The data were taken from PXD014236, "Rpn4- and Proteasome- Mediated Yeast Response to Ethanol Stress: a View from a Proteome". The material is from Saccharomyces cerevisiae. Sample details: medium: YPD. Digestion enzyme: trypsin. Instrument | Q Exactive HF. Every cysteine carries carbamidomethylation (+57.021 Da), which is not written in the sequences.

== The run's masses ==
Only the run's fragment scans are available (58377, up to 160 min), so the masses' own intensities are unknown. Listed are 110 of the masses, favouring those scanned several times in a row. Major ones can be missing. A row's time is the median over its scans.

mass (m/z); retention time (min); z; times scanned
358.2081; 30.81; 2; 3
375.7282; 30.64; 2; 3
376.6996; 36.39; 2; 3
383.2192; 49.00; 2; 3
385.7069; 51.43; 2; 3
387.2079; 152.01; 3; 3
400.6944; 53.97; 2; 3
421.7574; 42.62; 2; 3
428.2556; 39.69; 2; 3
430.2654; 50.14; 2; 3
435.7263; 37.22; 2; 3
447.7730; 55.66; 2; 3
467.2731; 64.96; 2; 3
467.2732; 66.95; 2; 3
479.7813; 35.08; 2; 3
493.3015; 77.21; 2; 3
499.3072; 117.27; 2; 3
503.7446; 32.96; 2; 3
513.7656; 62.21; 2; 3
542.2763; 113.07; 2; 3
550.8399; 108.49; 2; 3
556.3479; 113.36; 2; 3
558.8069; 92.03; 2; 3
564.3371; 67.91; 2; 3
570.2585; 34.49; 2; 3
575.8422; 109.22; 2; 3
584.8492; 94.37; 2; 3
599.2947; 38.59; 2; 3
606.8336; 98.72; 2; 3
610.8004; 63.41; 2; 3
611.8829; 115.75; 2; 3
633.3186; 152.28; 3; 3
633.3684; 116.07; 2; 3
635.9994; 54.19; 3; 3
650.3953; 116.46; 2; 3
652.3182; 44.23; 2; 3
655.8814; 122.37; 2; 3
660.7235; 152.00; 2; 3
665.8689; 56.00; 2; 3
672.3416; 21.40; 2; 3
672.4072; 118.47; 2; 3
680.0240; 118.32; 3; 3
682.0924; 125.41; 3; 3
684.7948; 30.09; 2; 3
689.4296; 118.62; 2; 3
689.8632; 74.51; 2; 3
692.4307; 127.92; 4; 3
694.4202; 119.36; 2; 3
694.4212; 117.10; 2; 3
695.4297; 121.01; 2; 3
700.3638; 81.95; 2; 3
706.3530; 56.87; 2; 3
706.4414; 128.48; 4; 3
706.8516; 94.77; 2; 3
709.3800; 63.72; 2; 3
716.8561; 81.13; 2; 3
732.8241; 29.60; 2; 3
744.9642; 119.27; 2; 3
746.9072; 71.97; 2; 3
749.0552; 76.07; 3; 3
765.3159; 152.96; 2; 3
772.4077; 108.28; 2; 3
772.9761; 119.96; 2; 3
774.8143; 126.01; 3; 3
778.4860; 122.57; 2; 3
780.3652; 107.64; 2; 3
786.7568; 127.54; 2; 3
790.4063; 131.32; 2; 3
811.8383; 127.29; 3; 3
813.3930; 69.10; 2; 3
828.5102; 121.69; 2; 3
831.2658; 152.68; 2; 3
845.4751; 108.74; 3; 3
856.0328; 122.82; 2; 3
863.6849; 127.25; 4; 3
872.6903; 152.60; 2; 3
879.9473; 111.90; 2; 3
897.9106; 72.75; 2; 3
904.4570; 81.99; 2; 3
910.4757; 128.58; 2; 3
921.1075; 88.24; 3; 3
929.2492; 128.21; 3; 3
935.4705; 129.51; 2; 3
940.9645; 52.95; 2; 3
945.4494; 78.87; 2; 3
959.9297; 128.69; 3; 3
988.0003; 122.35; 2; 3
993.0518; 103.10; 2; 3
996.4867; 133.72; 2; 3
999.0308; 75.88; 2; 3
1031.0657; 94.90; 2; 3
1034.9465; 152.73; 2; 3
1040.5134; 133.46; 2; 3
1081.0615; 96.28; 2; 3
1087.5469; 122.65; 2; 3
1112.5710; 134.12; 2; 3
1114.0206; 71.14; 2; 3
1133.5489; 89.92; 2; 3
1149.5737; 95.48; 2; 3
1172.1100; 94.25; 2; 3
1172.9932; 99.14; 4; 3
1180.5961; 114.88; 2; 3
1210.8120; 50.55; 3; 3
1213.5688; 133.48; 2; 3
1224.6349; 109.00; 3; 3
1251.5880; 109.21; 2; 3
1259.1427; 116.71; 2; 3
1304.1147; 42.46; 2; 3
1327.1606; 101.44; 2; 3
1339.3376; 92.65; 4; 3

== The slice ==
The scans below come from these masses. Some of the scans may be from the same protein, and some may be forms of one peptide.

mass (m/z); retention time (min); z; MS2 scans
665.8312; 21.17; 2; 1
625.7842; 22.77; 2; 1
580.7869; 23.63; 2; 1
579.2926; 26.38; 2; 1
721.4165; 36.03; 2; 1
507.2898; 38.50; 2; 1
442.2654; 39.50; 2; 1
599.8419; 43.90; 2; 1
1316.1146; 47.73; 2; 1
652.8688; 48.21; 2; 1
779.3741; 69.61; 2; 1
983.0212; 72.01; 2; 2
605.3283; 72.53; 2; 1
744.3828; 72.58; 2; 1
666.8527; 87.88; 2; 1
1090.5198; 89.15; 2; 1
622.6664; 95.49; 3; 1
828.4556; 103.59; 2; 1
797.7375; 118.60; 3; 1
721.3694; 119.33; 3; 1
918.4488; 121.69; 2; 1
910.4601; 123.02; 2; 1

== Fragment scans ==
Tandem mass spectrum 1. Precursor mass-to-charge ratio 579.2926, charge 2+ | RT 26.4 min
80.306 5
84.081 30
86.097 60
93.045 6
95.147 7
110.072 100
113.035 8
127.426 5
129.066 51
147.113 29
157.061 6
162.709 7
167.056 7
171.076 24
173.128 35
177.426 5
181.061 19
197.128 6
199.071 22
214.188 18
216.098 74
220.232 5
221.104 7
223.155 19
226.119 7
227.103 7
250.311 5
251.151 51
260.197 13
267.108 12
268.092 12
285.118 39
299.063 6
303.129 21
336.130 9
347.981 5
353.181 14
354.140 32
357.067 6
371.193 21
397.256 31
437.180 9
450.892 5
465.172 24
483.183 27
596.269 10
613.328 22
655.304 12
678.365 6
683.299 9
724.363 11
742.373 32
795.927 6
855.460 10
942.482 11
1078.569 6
Potential peptides:
1. TNSLESEHLK | 99%
From: Chromatin structure-remodeling complex subunit RSC4 (RSC4, Q02206)
Peak annotations: {"110.072": "imm(H)", "216.098": "b2", "86.097": "imm(L/I)", "251.151": "int. HL", "285.118": "b3-H2O", "742.373": "y6", "354.140": "int. SEH", "397.256": "y3", "84.081": "imm(K-NH3)", "147.113": "y1", "483.183": "int. ESEH", "613.328": "y5", "199.071": "b2-NH3", "303.129": "b3", "223.155": "int. HL-CO", "260.197": "y2", "267.108": "int. EH", "724.363": "y6-H2O", "942.482": "y8", "855.460": "y7", "336.130": "int. SEH-H2O"}

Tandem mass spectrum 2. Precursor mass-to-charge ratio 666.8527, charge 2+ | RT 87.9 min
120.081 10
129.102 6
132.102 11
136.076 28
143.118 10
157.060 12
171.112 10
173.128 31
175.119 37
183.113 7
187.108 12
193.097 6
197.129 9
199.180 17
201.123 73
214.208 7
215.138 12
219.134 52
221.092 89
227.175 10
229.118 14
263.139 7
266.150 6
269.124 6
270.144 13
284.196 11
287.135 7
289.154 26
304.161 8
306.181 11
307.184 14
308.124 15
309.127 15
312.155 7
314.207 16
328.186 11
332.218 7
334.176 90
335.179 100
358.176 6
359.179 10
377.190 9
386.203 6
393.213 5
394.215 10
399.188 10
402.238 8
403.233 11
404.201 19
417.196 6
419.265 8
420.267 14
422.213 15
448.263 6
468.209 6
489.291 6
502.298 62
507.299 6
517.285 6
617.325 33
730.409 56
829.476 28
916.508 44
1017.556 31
Potential peptides:
1. SDLTSVLDVVER | 95%
From: 2-isopropylmalate synthase (LEU4, P06208)
Peak annotations: {"502.298": "y4", "730.409": "y6", "916.508": "y8", "175.119": "y1", "617.325": "y5", "1017.556": "y9", "829.476": "y7", "328.186": "int. VLD", "403.233": "y3", "399.188": "b4-H2O", "304.161": "y2", "287.135": "y2-NH3", "386.203": "y3-NH3", "417.196": "b4"}

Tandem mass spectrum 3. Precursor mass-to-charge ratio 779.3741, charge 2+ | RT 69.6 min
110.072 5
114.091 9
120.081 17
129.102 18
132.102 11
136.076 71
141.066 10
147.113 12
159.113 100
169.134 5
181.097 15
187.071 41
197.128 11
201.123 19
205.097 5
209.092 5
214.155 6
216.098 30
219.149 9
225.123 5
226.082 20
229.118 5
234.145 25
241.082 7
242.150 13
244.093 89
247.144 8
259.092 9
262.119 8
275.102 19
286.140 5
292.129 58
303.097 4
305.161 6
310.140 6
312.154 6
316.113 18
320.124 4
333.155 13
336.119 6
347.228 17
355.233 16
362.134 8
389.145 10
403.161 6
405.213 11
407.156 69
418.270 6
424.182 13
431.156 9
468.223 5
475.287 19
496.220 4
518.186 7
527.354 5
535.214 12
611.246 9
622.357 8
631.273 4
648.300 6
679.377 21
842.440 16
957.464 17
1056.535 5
Potential peptides:
1. SVGEEVDYGFGAISK | 99%
From: Lanosterol 14-alpha demethylase CYP51 (ERG11, P10614)
Peak annotations: {"159.113": "a2", "136.076": "imm(Y)", "234.145": "y2", "679.377": "y7", "475.287": "y5", "129.102": "y1-H2O", "316.113": "int. GEE", "120.081": "imm(F)", "957.464": "y9", "347.228": "y3", "842.440": "y8", "242.150": "int. GAI", "333.155": "int. GFGA", "147.113": "y1", "622.357": "y6", "262.119": "int. GFG", "336.119": "int. DYG", "418.270": "y4", "1056.535": "y10", "286.140": "int. VGE"}

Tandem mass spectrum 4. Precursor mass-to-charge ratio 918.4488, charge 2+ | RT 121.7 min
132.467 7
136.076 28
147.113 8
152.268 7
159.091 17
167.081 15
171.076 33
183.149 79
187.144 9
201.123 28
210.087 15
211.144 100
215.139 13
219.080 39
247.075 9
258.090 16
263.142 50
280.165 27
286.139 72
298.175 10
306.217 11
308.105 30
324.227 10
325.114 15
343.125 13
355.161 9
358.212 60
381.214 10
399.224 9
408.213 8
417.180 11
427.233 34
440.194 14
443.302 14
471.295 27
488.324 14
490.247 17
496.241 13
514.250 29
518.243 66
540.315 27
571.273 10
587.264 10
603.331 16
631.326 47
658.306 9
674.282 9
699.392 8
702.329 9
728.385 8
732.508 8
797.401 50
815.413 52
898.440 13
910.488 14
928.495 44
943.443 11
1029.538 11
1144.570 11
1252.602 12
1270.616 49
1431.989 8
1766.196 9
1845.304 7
Potential peptides:
1. IPIFCPSLTDGSIGDML | 99%
From: Deoxyhypusine synthase (DYS1, P38791)
Peak annotations: {"211.144": "b2", "183.149": "a2", "286.139": "int. IGD", "518.243": "int. PIFC", "358.212": "int. PIF", "815.413": "b7", "797.401": "b7-H2O", "263.142": "y2", "1270.616": "b12-H2O", "631.326": "b5", "928.495": "b8", "514.250": "int. PSLTD", "280.165": "int. PSL-H2O", "471.295": "b4", "603.331": "a5", "443.302": "a4", "910.488": "b8-H2O", "417.180": "y4-H2O", "1029.538": "b9", "1144.570": "b10", "306.217": "b3-H2O", "571.273": "int. PSLTDG", "298.175": "int. PSL", "324.227": "b3", "399.224": "int. PSLT", "702.329": "int. PIFCPS", "728.385": "b6"}

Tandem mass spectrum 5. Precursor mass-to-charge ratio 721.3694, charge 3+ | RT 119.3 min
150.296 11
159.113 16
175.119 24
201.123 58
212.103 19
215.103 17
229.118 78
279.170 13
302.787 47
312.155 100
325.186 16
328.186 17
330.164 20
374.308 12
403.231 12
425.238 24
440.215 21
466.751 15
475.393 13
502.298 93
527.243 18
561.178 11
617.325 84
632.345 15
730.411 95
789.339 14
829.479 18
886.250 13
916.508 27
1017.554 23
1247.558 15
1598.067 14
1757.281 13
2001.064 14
Compared with scan 2, this peptide measures about 829.40 Da heavier. The peaks in common include scan 2's y1, y3, y4, y5, y6, y7, y8 and y9.
Potential peptides:
1. GVSPNLDFSDLTSVLDVVER | 90%
From: 2-isopropylmalate synthase (LEU4, P06208)
Peak annotations: {"312.155": "int. DLT-H2O", "730.411": "y6", "502.298": "y4", "617.325": "y5", "916.508": "y8", "175.119": "y1", "1017.554": "y9", "440.215": "int. PNLD", "330.164": "int. DLT", "829.479": "y7", "328.186": "int. VLD", "325.186": "int. PNL", "403.231": "y3"}

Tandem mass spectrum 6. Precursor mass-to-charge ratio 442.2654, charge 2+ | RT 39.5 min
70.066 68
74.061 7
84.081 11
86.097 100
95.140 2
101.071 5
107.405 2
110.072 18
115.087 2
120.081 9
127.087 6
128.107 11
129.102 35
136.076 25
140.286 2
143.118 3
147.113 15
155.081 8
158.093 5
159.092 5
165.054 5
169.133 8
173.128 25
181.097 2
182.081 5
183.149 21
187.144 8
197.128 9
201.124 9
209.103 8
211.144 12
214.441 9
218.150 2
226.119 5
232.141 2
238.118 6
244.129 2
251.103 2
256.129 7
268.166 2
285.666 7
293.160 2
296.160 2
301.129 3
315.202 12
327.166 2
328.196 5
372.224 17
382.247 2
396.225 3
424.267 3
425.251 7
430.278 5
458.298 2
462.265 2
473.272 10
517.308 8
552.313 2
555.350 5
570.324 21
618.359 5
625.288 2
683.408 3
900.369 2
Potential peptides:
1. VTLPTGPAK | 99%
From: Lanosterol 14-alpha demethylase CYP51 (ERG11, P10614)
Peak annotations: {"86.097": "imm(L/I)", "70.066": "imm(P)", "129.102": "y1-H2O", "173.128": "a2", "183.149": "int. LP-CO", "570.324": "y6", "372.224": "y4", "147.113": "y1", "211.144": "int. LP", "315.202": "y3", "84.081": "imm(K-NH3)", "473.272": "y5", "201.124": "b2", "155.081": "int. GP", "74.061": "imm(T)", "285.666": "y6++", "256.129": "int. PTG", "238.118": "int. PTG-H2O", "127.087": "int. GP-CO", "226.119": "int. GPA", "683.408": "y7", "552.313": "y6-H2O", "218.150": "y2", "327.166": "int. TGPA"}

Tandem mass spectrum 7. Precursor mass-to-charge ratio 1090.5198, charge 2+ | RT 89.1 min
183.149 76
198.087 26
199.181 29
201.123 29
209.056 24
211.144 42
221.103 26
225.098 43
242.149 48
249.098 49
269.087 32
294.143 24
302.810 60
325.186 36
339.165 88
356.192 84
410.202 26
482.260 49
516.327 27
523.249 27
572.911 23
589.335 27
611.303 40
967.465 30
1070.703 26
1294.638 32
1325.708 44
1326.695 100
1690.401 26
Potential peptides:
1. QNLQEASDVLDDQIESFTK | 90%
From: DNA polymerase alpha subunit B (POL12, P38121)
Peak annotations: {"339.165": "b3-NH3", "356.192": "b3", "482.260": "y4", "225.098": "b2-H2O", "611.303": "y5", "1294.638": "y11", "967.465": "y8"}

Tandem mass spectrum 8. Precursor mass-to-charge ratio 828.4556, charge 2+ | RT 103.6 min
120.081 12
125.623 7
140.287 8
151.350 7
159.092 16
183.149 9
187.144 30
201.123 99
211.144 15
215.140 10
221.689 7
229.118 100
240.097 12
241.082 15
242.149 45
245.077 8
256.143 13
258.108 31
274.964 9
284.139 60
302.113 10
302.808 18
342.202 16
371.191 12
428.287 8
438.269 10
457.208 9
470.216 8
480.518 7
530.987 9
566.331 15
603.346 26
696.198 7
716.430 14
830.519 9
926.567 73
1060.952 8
Potential peptides:
1. DLLQEMPLLNQTIK | 85%
From: Lanosterol 14-alpha demethylase CYP51 (ERG11, P10614)
Peak annotations: {"229.118": "b2", "201.123": "a2", "926.567": "y8", "242.149": "int. LQ", "258.108": "int. QE", "187.144": "int. TI-CO", "603.346": "y5", "342.202": "b3", "566.331": "int. PLLNQ", "211.144": "int. PL", "716.430": "y6", "371.191": "int. LQE", "240.097": "int. QE-H2O", "215.140": "int. TI", "438.269": "int. PLLN", "183.149": "int. PL-CO"}

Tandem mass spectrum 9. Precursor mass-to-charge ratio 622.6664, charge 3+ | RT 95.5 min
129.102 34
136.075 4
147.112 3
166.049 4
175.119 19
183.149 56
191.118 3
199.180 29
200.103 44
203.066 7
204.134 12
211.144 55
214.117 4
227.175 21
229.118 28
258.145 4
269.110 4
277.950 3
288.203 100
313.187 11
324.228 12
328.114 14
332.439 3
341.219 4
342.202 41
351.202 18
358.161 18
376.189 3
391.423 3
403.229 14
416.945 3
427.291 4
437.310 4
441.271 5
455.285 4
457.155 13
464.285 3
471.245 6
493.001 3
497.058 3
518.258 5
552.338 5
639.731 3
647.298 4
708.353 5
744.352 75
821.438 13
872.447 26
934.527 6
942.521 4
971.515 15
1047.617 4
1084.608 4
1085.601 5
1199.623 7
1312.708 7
Potential peptides:
1. DDPLILDLVKPEDDIR | 99%
From: U3 small nucleolar RNA-associated protein 22 (UTP22, P53254)
Peak annotations: {"288.203": "y2", "744.352": "y6", "342.202": "int. ILD", "872.447": "y7", "175.119": "y1", "971.515": "y8", "328.114": "b3", "403.229": "y3", "457.155": "int. PEDD", "324.228": "int. PLI", "1199.623": "y10", "203.066": "a2", "1312.708": "y11", "441.271": "int. LDLV", "552.338": "int. PLILD", "518.258": "y4", "1084.608": "y9", "455.285": "int. LILD", "437.310": "int. PLIL", "647.298": "y5"}

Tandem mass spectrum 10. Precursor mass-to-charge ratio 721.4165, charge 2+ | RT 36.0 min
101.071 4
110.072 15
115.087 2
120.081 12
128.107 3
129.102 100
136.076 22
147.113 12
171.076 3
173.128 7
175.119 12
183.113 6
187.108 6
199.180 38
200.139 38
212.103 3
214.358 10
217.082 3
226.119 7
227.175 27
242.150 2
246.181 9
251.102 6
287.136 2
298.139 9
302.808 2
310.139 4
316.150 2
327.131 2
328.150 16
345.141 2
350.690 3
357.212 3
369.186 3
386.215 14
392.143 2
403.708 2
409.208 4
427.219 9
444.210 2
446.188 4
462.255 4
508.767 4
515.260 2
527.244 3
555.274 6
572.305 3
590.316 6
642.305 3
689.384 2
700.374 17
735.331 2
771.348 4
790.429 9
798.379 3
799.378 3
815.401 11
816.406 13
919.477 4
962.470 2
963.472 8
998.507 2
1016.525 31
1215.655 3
Potential peptides:
1. LIAKPETVQSEVK | 99%
From: Chromatin structure-remodeling complex subunit RSC4 (RSC4, Q02206)
Peak annotations: {"129.102": "y1-H2O", "199.180": "a2", "1016.525": "y9", "227.175": "b2", "328.150": "int. PET", "147.113": "y1", "427.219": "int. PETV", "790.429": "y7", "298.139": "int. SEV-H2O", "246.181": "y2", "590.316": "y5", "555.274": "int. PETVQ", "508.767": "y9++", "310.139": "int. PET-H2O", "462.255": "y4", "919.477": "y8", "101.071": "imm(Q)", "572.305": "y5-H2O", "357.212": "y3-H2O", "642.305": "int. PETVQS", "1215.655": "y11", "689.384": "y6", "444.210": "int. VQSE", "316.150": "int. SEV", "327.131": "int. QSE-H2O", "345.141": "int. QSE", "998.507": "y9-H2O"}

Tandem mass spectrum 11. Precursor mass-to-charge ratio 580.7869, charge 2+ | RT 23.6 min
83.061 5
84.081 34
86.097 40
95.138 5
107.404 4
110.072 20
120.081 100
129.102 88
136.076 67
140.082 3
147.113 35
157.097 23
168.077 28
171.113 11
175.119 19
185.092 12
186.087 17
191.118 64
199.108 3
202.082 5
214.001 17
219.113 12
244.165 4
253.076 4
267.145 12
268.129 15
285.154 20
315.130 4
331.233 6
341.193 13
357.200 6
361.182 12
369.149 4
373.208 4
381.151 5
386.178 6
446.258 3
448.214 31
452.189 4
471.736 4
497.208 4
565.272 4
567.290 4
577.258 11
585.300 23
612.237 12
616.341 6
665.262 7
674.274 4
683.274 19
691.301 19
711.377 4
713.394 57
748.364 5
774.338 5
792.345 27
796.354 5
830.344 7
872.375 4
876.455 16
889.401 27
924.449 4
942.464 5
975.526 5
Potential peptides:
1. AFSGSHQDAIK | 50%
From: 2-isopropylmalate synthase (LEU4, P06208) (or a close relative), if the peptide is right
Peak annotations: {"120.081": "imm(F)", "129.102": "y1-H2O", "191.118": "a2", "86.097": "imm(L/I)", "147.113": "y1", "84.081": "imm(K-NH3)", "110.072": "imm(H)", "219.113": "b2", "830.344": "b8", "331.233": "y3", "942.464": "y9", "381.151": "int. HQD", "369.149": "int. SGSH", "452.189": "int. HQDA", "471.736": "y9++", "315.130": "int. QDA", "711.377": "y6", "924.449": "y9-H2O", "446.258": "y4"}

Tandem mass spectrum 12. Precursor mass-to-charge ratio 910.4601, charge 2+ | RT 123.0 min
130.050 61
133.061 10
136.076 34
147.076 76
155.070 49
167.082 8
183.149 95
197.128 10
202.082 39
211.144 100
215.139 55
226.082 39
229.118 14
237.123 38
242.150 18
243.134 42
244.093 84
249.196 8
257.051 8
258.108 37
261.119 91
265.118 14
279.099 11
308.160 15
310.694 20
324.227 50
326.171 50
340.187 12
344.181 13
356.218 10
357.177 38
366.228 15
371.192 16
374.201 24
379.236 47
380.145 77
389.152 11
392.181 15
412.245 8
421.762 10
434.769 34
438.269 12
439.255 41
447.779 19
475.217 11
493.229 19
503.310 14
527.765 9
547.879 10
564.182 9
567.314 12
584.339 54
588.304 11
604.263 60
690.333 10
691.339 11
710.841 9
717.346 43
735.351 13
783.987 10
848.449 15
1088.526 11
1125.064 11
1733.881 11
Potential peptides:
1. ELTYDLLQEMPLLNQ | 99%
From: Lanosterol 14-alpha demethylase CYP51 (ERG11, P10614)
Peak annotations: {"211.144": "int. PL", "183.149": "int. PL-CO", "261.119": "y2", "244.093": "y2-NH3", "380.145": "int. TYD", "147.076": "y1", "130.050": "y1-NH3", "604.263": "b5-H2O", "215.139": "a2", "584.339": "y5", "326.171": "b3-H2O", "324.227": "int. PLL", "717.346": "b6-H2O", "243.134": "b2", "237.123": "int. TY-CO", "357.177": "y3-NH3", "258.108": "int. QE", "136.076": "imm(Y)", "374.201": "y3", "493.229": "int. LTYD", "242.150": "int. LQ", "371.192": "int. LQE", "392.181": "int. YDL", "229.118": "int. DL", "265.118": "int. TY", "735.351": "b6", "344.181": "b3", "567.314": "y5-NH3", "438.269": "int. PLLN", "279.099": "int. YD"}

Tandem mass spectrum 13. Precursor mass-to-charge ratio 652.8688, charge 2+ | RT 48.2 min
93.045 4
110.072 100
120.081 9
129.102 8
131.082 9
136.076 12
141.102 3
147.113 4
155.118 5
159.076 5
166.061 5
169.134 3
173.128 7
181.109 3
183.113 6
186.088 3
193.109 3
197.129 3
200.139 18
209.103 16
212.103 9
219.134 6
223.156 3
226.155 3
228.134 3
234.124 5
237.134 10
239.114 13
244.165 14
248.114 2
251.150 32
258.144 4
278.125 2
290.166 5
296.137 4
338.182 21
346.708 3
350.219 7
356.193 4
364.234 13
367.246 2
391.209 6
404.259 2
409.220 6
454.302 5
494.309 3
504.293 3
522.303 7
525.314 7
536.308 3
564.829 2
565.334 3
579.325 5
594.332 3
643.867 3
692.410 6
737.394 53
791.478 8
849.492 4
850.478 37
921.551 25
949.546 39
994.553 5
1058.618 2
Potential peptides:
1. VPNPTVNEPLPK | 40%
From: UBX domain-containing protein 5 (UBX5, Q06682), if the peptide is right
Peak annotations: {"244.165": "y2", "129.102": "y1-H2O", "994.553": "y9", "454.302": "y4", "147.113": "y1", "226.155": "y2-H2O", "169.134": "a2", "565.334": "y5-H2O", "197.129": "b2"}

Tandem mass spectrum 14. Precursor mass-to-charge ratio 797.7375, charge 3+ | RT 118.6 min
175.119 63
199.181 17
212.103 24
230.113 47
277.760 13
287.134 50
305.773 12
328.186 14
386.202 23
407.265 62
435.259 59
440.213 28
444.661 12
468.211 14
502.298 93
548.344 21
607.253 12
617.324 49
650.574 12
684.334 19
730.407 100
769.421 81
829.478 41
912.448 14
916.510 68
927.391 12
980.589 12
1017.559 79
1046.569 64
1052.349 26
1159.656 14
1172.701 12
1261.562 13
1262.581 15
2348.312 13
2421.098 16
Compared with scan 5, the neutral mass is about 229.10 Da heavier. The peaks in common include scan 5's y1, y4, y5, y6, y7, y8 and y9.
Potential peptides:
1. TQGVSPNLDFSDLTSVLDVVER | 99%
From: 2-isopropylmalate synthase (LEU4, P06208)
Peak annotations: {"730.407": "y6", "502.298": "y4", "1017.559": "y9", "916.510": "y8", "175.119": "y1", "287.134": "b3", "617.324": "y5", "230.113": "b2", "829.478": "y7", "440.213": "int. PNLD", "212.103": "b2-H2O", "386.202": "b4", "684.334": "b7", "328.186": "int. VLD", "912.448": "b9", "1261.562": "b12"}

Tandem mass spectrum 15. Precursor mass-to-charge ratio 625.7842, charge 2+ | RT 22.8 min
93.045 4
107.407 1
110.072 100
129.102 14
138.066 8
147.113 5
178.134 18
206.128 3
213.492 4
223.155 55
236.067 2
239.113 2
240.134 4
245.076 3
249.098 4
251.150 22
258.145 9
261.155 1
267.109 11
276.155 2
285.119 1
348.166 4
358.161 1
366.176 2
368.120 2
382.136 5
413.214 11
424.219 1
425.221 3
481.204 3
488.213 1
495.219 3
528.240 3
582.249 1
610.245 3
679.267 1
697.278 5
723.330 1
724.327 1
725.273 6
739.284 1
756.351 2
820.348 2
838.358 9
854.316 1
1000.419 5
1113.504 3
Potential peptides:
1. HIDELDDHEK | 99%
From: Deoxyhypusine synthase (DYS1, P38791)
Peak annotations: {"110.072": "imm(H)", "223.155": "a2", "251.150": "b2", "129.102": "y1-H2O", "267.109": "int. HE", "413.214": "y3", "258.145": "y2-H2O", "838.358": "b7", "147.113": "y1", "382.136": "int. DHE", "1000.419": "y8", "348.166": "b3-H2O", "249.098": "int. HE-H2O", "245.076": "int. DE", "495.219": "b4", "528.240": "y4", "1113.504": "y9", "481.204": "int. LDDH", "239.113": "int. HE-CO", "276.155": "y2", "368.120": "int. DDH", "820.348": "b7-H2O", "366.176": "b3", "756.351": "y6", "723.330": "b6", "358.161": "int. IDE", "488.213": "b8++"}

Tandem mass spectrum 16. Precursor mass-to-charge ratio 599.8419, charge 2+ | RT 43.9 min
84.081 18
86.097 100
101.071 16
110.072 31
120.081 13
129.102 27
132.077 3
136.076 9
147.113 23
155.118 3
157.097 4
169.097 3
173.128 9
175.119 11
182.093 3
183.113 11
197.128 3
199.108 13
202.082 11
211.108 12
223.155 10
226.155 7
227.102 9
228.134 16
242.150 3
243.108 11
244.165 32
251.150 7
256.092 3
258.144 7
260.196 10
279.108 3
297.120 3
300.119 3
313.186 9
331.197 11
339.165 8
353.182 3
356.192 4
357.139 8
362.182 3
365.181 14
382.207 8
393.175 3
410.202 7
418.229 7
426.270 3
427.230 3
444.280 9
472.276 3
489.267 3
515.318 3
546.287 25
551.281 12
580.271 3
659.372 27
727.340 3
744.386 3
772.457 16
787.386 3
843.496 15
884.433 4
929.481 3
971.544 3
Potential peptides:
1. INQALLGASSPK | 99%
From: Chromatin structure-remodeling complex subunit RSC4 (RSC4, Q02206)
Peak annotations: {"86.097": "imm(L/I)", "244.165": "y2", "129.102": "y1-H2O", "659.372": "y7", "546.287": "y6", "147.113": "y1", "84.081": "imm(K-NH3)", "228.134": "b2", "772.457": "y8", "101.071": "imm(Q)", "843.496": "y9", "211.108": "b2-NH3", "331.197": "y3", "243.108": "int. NQ", "313.186": "y3-H2O", "339.165": "b3-NH3", "410.202": "b4-NH3", "226.155": "y2-H2O", "418.229": "y4", "356.192": "b3", "427.230": "b4", "242.150": "int. LGA", "971.544": "y10", "426.270": "int. QALL", "489.267": "y5"}

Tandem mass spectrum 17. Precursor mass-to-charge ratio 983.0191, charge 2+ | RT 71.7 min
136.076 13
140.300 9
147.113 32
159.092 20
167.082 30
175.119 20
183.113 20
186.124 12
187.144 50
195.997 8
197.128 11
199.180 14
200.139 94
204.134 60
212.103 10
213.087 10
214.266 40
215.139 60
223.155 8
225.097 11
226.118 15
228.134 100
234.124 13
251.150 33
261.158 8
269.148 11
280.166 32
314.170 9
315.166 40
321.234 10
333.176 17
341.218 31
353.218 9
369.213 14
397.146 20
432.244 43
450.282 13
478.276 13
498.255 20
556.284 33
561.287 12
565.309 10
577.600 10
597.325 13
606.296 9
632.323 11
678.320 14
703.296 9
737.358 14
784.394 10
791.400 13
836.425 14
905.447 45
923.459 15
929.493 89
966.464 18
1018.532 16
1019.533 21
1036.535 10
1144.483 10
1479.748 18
Potential peptides:
1. NIIHSGDVSIPSLAEVEGK | 99%
From: 2-isopropylmalate synthase (LEU4, P06208)
Peak annotations: {"228.134": "b2", "200.139": "a2", "929.493": "y9", "204.134": "y2", "905.447": "b9-H2O", "432.244": "y4", "315.166": "y3-H2O", "251.150": "int. IH", "147.113": "y1", "341.218": "b3", "498.255": "int. PSLAE", "397.146": "int. HSGD", "333.176": "y3", "1018.532": "b10-H2O", "923.459": "b9", "836.425": "b8", "369.213": "int. PSLA", "737.358": "b7", "597.325": "int. PSLAEV", "478.276": "b4", "450.282": "a4", "186.124": "y2-H2O", "561.287": "y5", "225.097": "int. HS", "632.323": "y6", "565.309": "b5", "1036.535": "b10", "314.170": "int. LAE", "223.155": "int. IH-CO"}

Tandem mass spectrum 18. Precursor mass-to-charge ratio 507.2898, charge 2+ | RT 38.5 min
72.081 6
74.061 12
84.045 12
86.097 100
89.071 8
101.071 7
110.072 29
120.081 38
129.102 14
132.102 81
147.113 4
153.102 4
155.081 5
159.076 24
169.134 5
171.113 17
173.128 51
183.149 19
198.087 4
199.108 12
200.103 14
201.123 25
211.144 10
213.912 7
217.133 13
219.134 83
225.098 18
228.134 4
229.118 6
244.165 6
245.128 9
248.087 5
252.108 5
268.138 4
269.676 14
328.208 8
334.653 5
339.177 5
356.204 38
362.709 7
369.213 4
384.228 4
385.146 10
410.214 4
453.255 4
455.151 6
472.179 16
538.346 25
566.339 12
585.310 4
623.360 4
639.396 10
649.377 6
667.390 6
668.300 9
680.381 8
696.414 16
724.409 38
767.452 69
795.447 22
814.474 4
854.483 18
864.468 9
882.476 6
Potential peptides:
1. AQRPITGASL | 99%
From: Large ribosomal subunit protein eL24A (RPL24A, P04449) (or a close relative)
Peak annotations: {"86.097": "imm(L/I)", "219.134": "y2", "132.102": "y1", "767.452": "a8", "724.409": "b7", "356.204": "b3", "538.346": "a5", "201.123": "y2-H2O", "159.076": "int. TG", "795.447": "b8", "183.149": "int. PI-CO", "854.483": "a9", "696.414": "a7", "200.103": "b2", "84.045": "imm(Q-NH3)", "566.339": "b5", "74.061": "imm(T)", "639.396": "a6", "211.144": "int. PI", "864.468": "b9-H2O", "328.208": "a3", "362.709": "b7++", "101.071": "imm(Q)", "882.476": "b9", "667.390": "b6", "649.377": "b6-H2O", "339.177": "b3-NH3", "369.213": "int. PITG", "453.255": "b4", "814.474": "y8"}

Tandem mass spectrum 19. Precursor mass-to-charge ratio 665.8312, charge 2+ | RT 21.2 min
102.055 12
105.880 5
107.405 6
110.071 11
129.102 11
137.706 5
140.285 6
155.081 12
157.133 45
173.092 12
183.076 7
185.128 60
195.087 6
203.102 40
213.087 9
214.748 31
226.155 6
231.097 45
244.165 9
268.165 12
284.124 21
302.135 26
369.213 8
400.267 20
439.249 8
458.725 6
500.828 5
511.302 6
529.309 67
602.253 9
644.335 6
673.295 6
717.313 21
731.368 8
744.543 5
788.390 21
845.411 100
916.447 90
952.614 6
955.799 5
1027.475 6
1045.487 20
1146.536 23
Potential peptides:
1. LATEAGGSDERPK | 99%
From: Chromatin structure-remodeling complex subunit RSC4 (RSC4, Q02206)
Peak annotations: {"845.411": "y8", "916.447": "y9", "529.309": "y4", "185.128": "b2", "157.133": "a2", "231.097": "int. TE", "203.102": "int. TE-CO", "302.135": "int. ATE", "1146.536": "y11", "284.124": "int. ATE-H2O", "788.390": "y7", "400.267": "y3", "1045.487": "y10", "173.092": "int. AT", "155.081": "int. AT-H2O", "102.055": "imm(E)", "268.165": "b3-H2O", "129.102": "y1-H2O", "244.165": "y2", "213.087": "int. TE-H2O", "731.368": "y6", "511.302": "y4-H2O", "644.335": "y5", "458.725": "y9++", "1027.475": "y10-H2O", "226.155": "y2-H2O"}

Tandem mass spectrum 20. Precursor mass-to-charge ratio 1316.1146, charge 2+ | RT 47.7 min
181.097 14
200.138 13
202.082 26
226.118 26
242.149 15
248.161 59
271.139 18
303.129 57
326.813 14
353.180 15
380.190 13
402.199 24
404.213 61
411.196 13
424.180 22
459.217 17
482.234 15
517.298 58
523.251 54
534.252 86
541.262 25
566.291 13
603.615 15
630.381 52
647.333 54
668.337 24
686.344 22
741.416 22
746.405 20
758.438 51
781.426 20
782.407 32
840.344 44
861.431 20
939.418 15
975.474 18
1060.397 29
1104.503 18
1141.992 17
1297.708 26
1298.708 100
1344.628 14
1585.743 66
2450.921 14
Potential peptides:
1. TSNVNSNLSQPQQQENDVIGNDTK at M+1 | 75%
2. TSNVNSN(+0.98)LSQPQQQENDVIGNDTK | 5%
3. TSNVN(+0.98)SNLSQPQQQENDVIGNDTK | 5%
From: Chromatin structure-remodeling complex subunit RSC4 (RSC4, Q02206)
Peak annotations, taking the likeliest candidate: {"534.252": "y5", "1585.743": "y14", "248.161": "y2", "303.129": "b3", "647.333": "y6", "402.199": "b4", "861.431": "y8", "746.405": "y7", "975.474": "y9", "459.217": "y4-H2O", "482.234": "int. QPQQ"}

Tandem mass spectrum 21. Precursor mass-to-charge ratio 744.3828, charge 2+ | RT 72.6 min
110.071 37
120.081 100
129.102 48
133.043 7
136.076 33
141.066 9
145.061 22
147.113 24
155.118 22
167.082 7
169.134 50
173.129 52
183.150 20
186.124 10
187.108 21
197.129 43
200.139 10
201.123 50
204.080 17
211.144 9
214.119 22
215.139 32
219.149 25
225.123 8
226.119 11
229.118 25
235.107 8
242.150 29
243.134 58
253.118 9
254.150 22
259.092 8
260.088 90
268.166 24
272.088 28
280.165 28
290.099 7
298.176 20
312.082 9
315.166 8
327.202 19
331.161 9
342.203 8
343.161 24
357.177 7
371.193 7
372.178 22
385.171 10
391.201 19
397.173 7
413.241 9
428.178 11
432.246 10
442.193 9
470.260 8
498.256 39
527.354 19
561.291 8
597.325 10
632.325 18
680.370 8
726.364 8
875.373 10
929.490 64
Relative to scan 17, the neutral mass is about 477.27 Da lighter. Shared peaks include that scan's y1, y4, y5, y6 and y9. Moved by the same mass: that scan's b7 to 260.088 (b3 here).
Potential peptides:
1. SGDVSIPSLAEVEGK | 99%
From: 2-isopropylmalate synthase (LEU4, P06208)
Peak annotations: {"260.088": "b3", "929.490": "y9", "129.102": "y1-H2O", "147.113": "y1", "145.061": "b2", "187.108": "y2-NH3", "632.325": "y6", "428.178": "b5-H2O", "432.246": "y4", "186.124": "y2-H2O", "561.291": "y5", "315.166": "y3-H2O"}

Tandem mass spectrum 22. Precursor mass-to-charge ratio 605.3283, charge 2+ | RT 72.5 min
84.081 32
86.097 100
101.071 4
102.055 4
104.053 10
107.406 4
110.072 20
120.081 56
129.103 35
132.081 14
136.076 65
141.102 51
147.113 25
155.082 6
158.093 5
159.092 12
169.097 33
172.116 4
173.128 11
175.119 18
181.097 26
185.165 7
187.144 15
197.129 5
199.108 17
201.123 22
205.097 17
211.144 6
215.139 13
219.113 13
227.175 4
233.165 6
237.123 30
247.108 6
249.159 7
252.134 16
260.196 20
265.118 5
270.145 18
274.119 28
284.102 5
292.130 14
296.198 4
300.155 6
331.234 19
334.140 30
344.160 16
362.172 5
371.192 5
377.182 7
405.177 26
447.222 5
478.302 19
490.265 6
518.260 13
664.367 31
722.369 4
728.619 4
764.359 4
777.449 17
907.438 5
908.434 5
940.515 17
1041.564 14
Potential peptides:
1. APTYLGEFALK | 99%
From: Deoxyhypusine synthase (DYS1, P38791)
Peak annotations: {"86.097": "imm(L/I)", "136.076": "imm(Y)", "120.081": "imm(F)", "141.102": "a2", "129.103": "y1-H2O", "169.097": "b2", "84.081": "imm(K-NH3)", "664.367": "y6", "237.123": "int. TY-CO", "334.140": "int. GEF", "181.097": "int. PT-H2O", "405.177": "int. GEFA", "147.113": "y1", "260.196": "y2", "478.302": "y4", "331.234": "y3", "270.145": "b3", "199.108": "int. PT", "777.449": "y7", "940.515": "y8", "344.160": "int. PTY-H2O", "252.134": "b3-H2O", "1041.564": "y9", "219.113": "int. FA", "300.155": "int. LGE", "247.108": "int. TY-H2O", "362.172": "int. PTY", "265.118": "int. TY", "447.222": "int. LGEF", "102.055": "imm(E)"}

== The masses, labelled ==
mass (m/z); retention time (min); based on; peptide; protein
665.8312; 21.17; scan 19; LATEAGGSDERPK; RSC4
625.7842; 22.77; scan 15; HIDELDDHEK; DYS1
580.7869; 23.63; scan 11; AFSGSHQDAIK (uncertain); LEU4 (or a close relative), if the peptide is right
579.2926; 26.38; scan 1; TNSLESEHLK; RSC4
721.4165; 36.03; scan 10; LIAKPETVQSEVK; RSC4
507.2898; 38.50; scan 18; AQRPITGASL; RPL24A (or a close relative)
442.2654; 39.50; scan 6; VTLPTGPAK; ERG11
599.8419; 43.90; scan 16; INQALLGASSPK; RSC4
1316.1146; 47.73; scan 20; TSNVNSNLSQPQQQENDVIGNDTK at M+1 (uncertain); RSC4
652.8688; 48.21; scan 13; VPNPTVNEPLPK (only a guess); UBX5, if the peptide is right
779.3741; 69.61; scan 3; SVGEEVDYGFGAISK; ERG11
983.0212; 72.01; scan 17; NIIHSGDVSIPSLAEVEGK; LEU4
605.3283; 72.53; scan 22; APTYLGEFALK; DYS1
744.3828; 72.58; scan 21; SGDVSIPSLAEVEGK; LEU4
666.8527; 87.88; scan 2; SDLTSVLDVVER; LEU4
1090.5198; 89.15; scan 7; QNLQEASDVLDDQIESFTK; POL12
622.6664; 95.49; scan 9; DDPLILDLVKPEDDIR; UTP22
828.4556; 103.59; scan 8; DLLQEMPLLNQTIK; ERG11
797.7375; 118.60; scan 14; TQGVSPNLDFSDLTSVLDVVER; LEU4
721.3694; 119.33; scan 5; GVSPNLDFSDLTSVLDVVER; LEU4
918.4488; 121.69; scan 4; IPIFCPSLTDGSIGDML; DYS1
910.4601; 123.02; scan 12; ELTYDLLQEMPLLNQ; ERG11

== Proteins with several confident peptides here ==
- Scans 1, 10, 16, 19 and 20: 5 peptides of Chromatin structure-remodeling complex subunit RSC4 (RSC4, Q02206). These scans cover residues 8-20, 190-201, 387-399, 411-420 and 537-560 of its 625 residues.
- Scans 2, 5, 14, 17 and 21: 5 peptides of 2-isopropylmalate synthase (LEU4, P06208). These scans cover residues 323-344 and 593-611 of its 619 residues. Scan 11 may belong here too.
- Scans 3, 6, 8 and 12: 4 peptides of Lanosterol 14-alpha demethylase CYP51 (ERG11, P10614). These scans cover residues 354-371, 440-454 and 510-518 of its 530 residues.
- Scans 4, 15 and 22: 3 peptides of Deoxyhypusine synthase (DYS1, P38791). These scans cover residues 79-88, 147-157 and 248-264 of its 387 residues.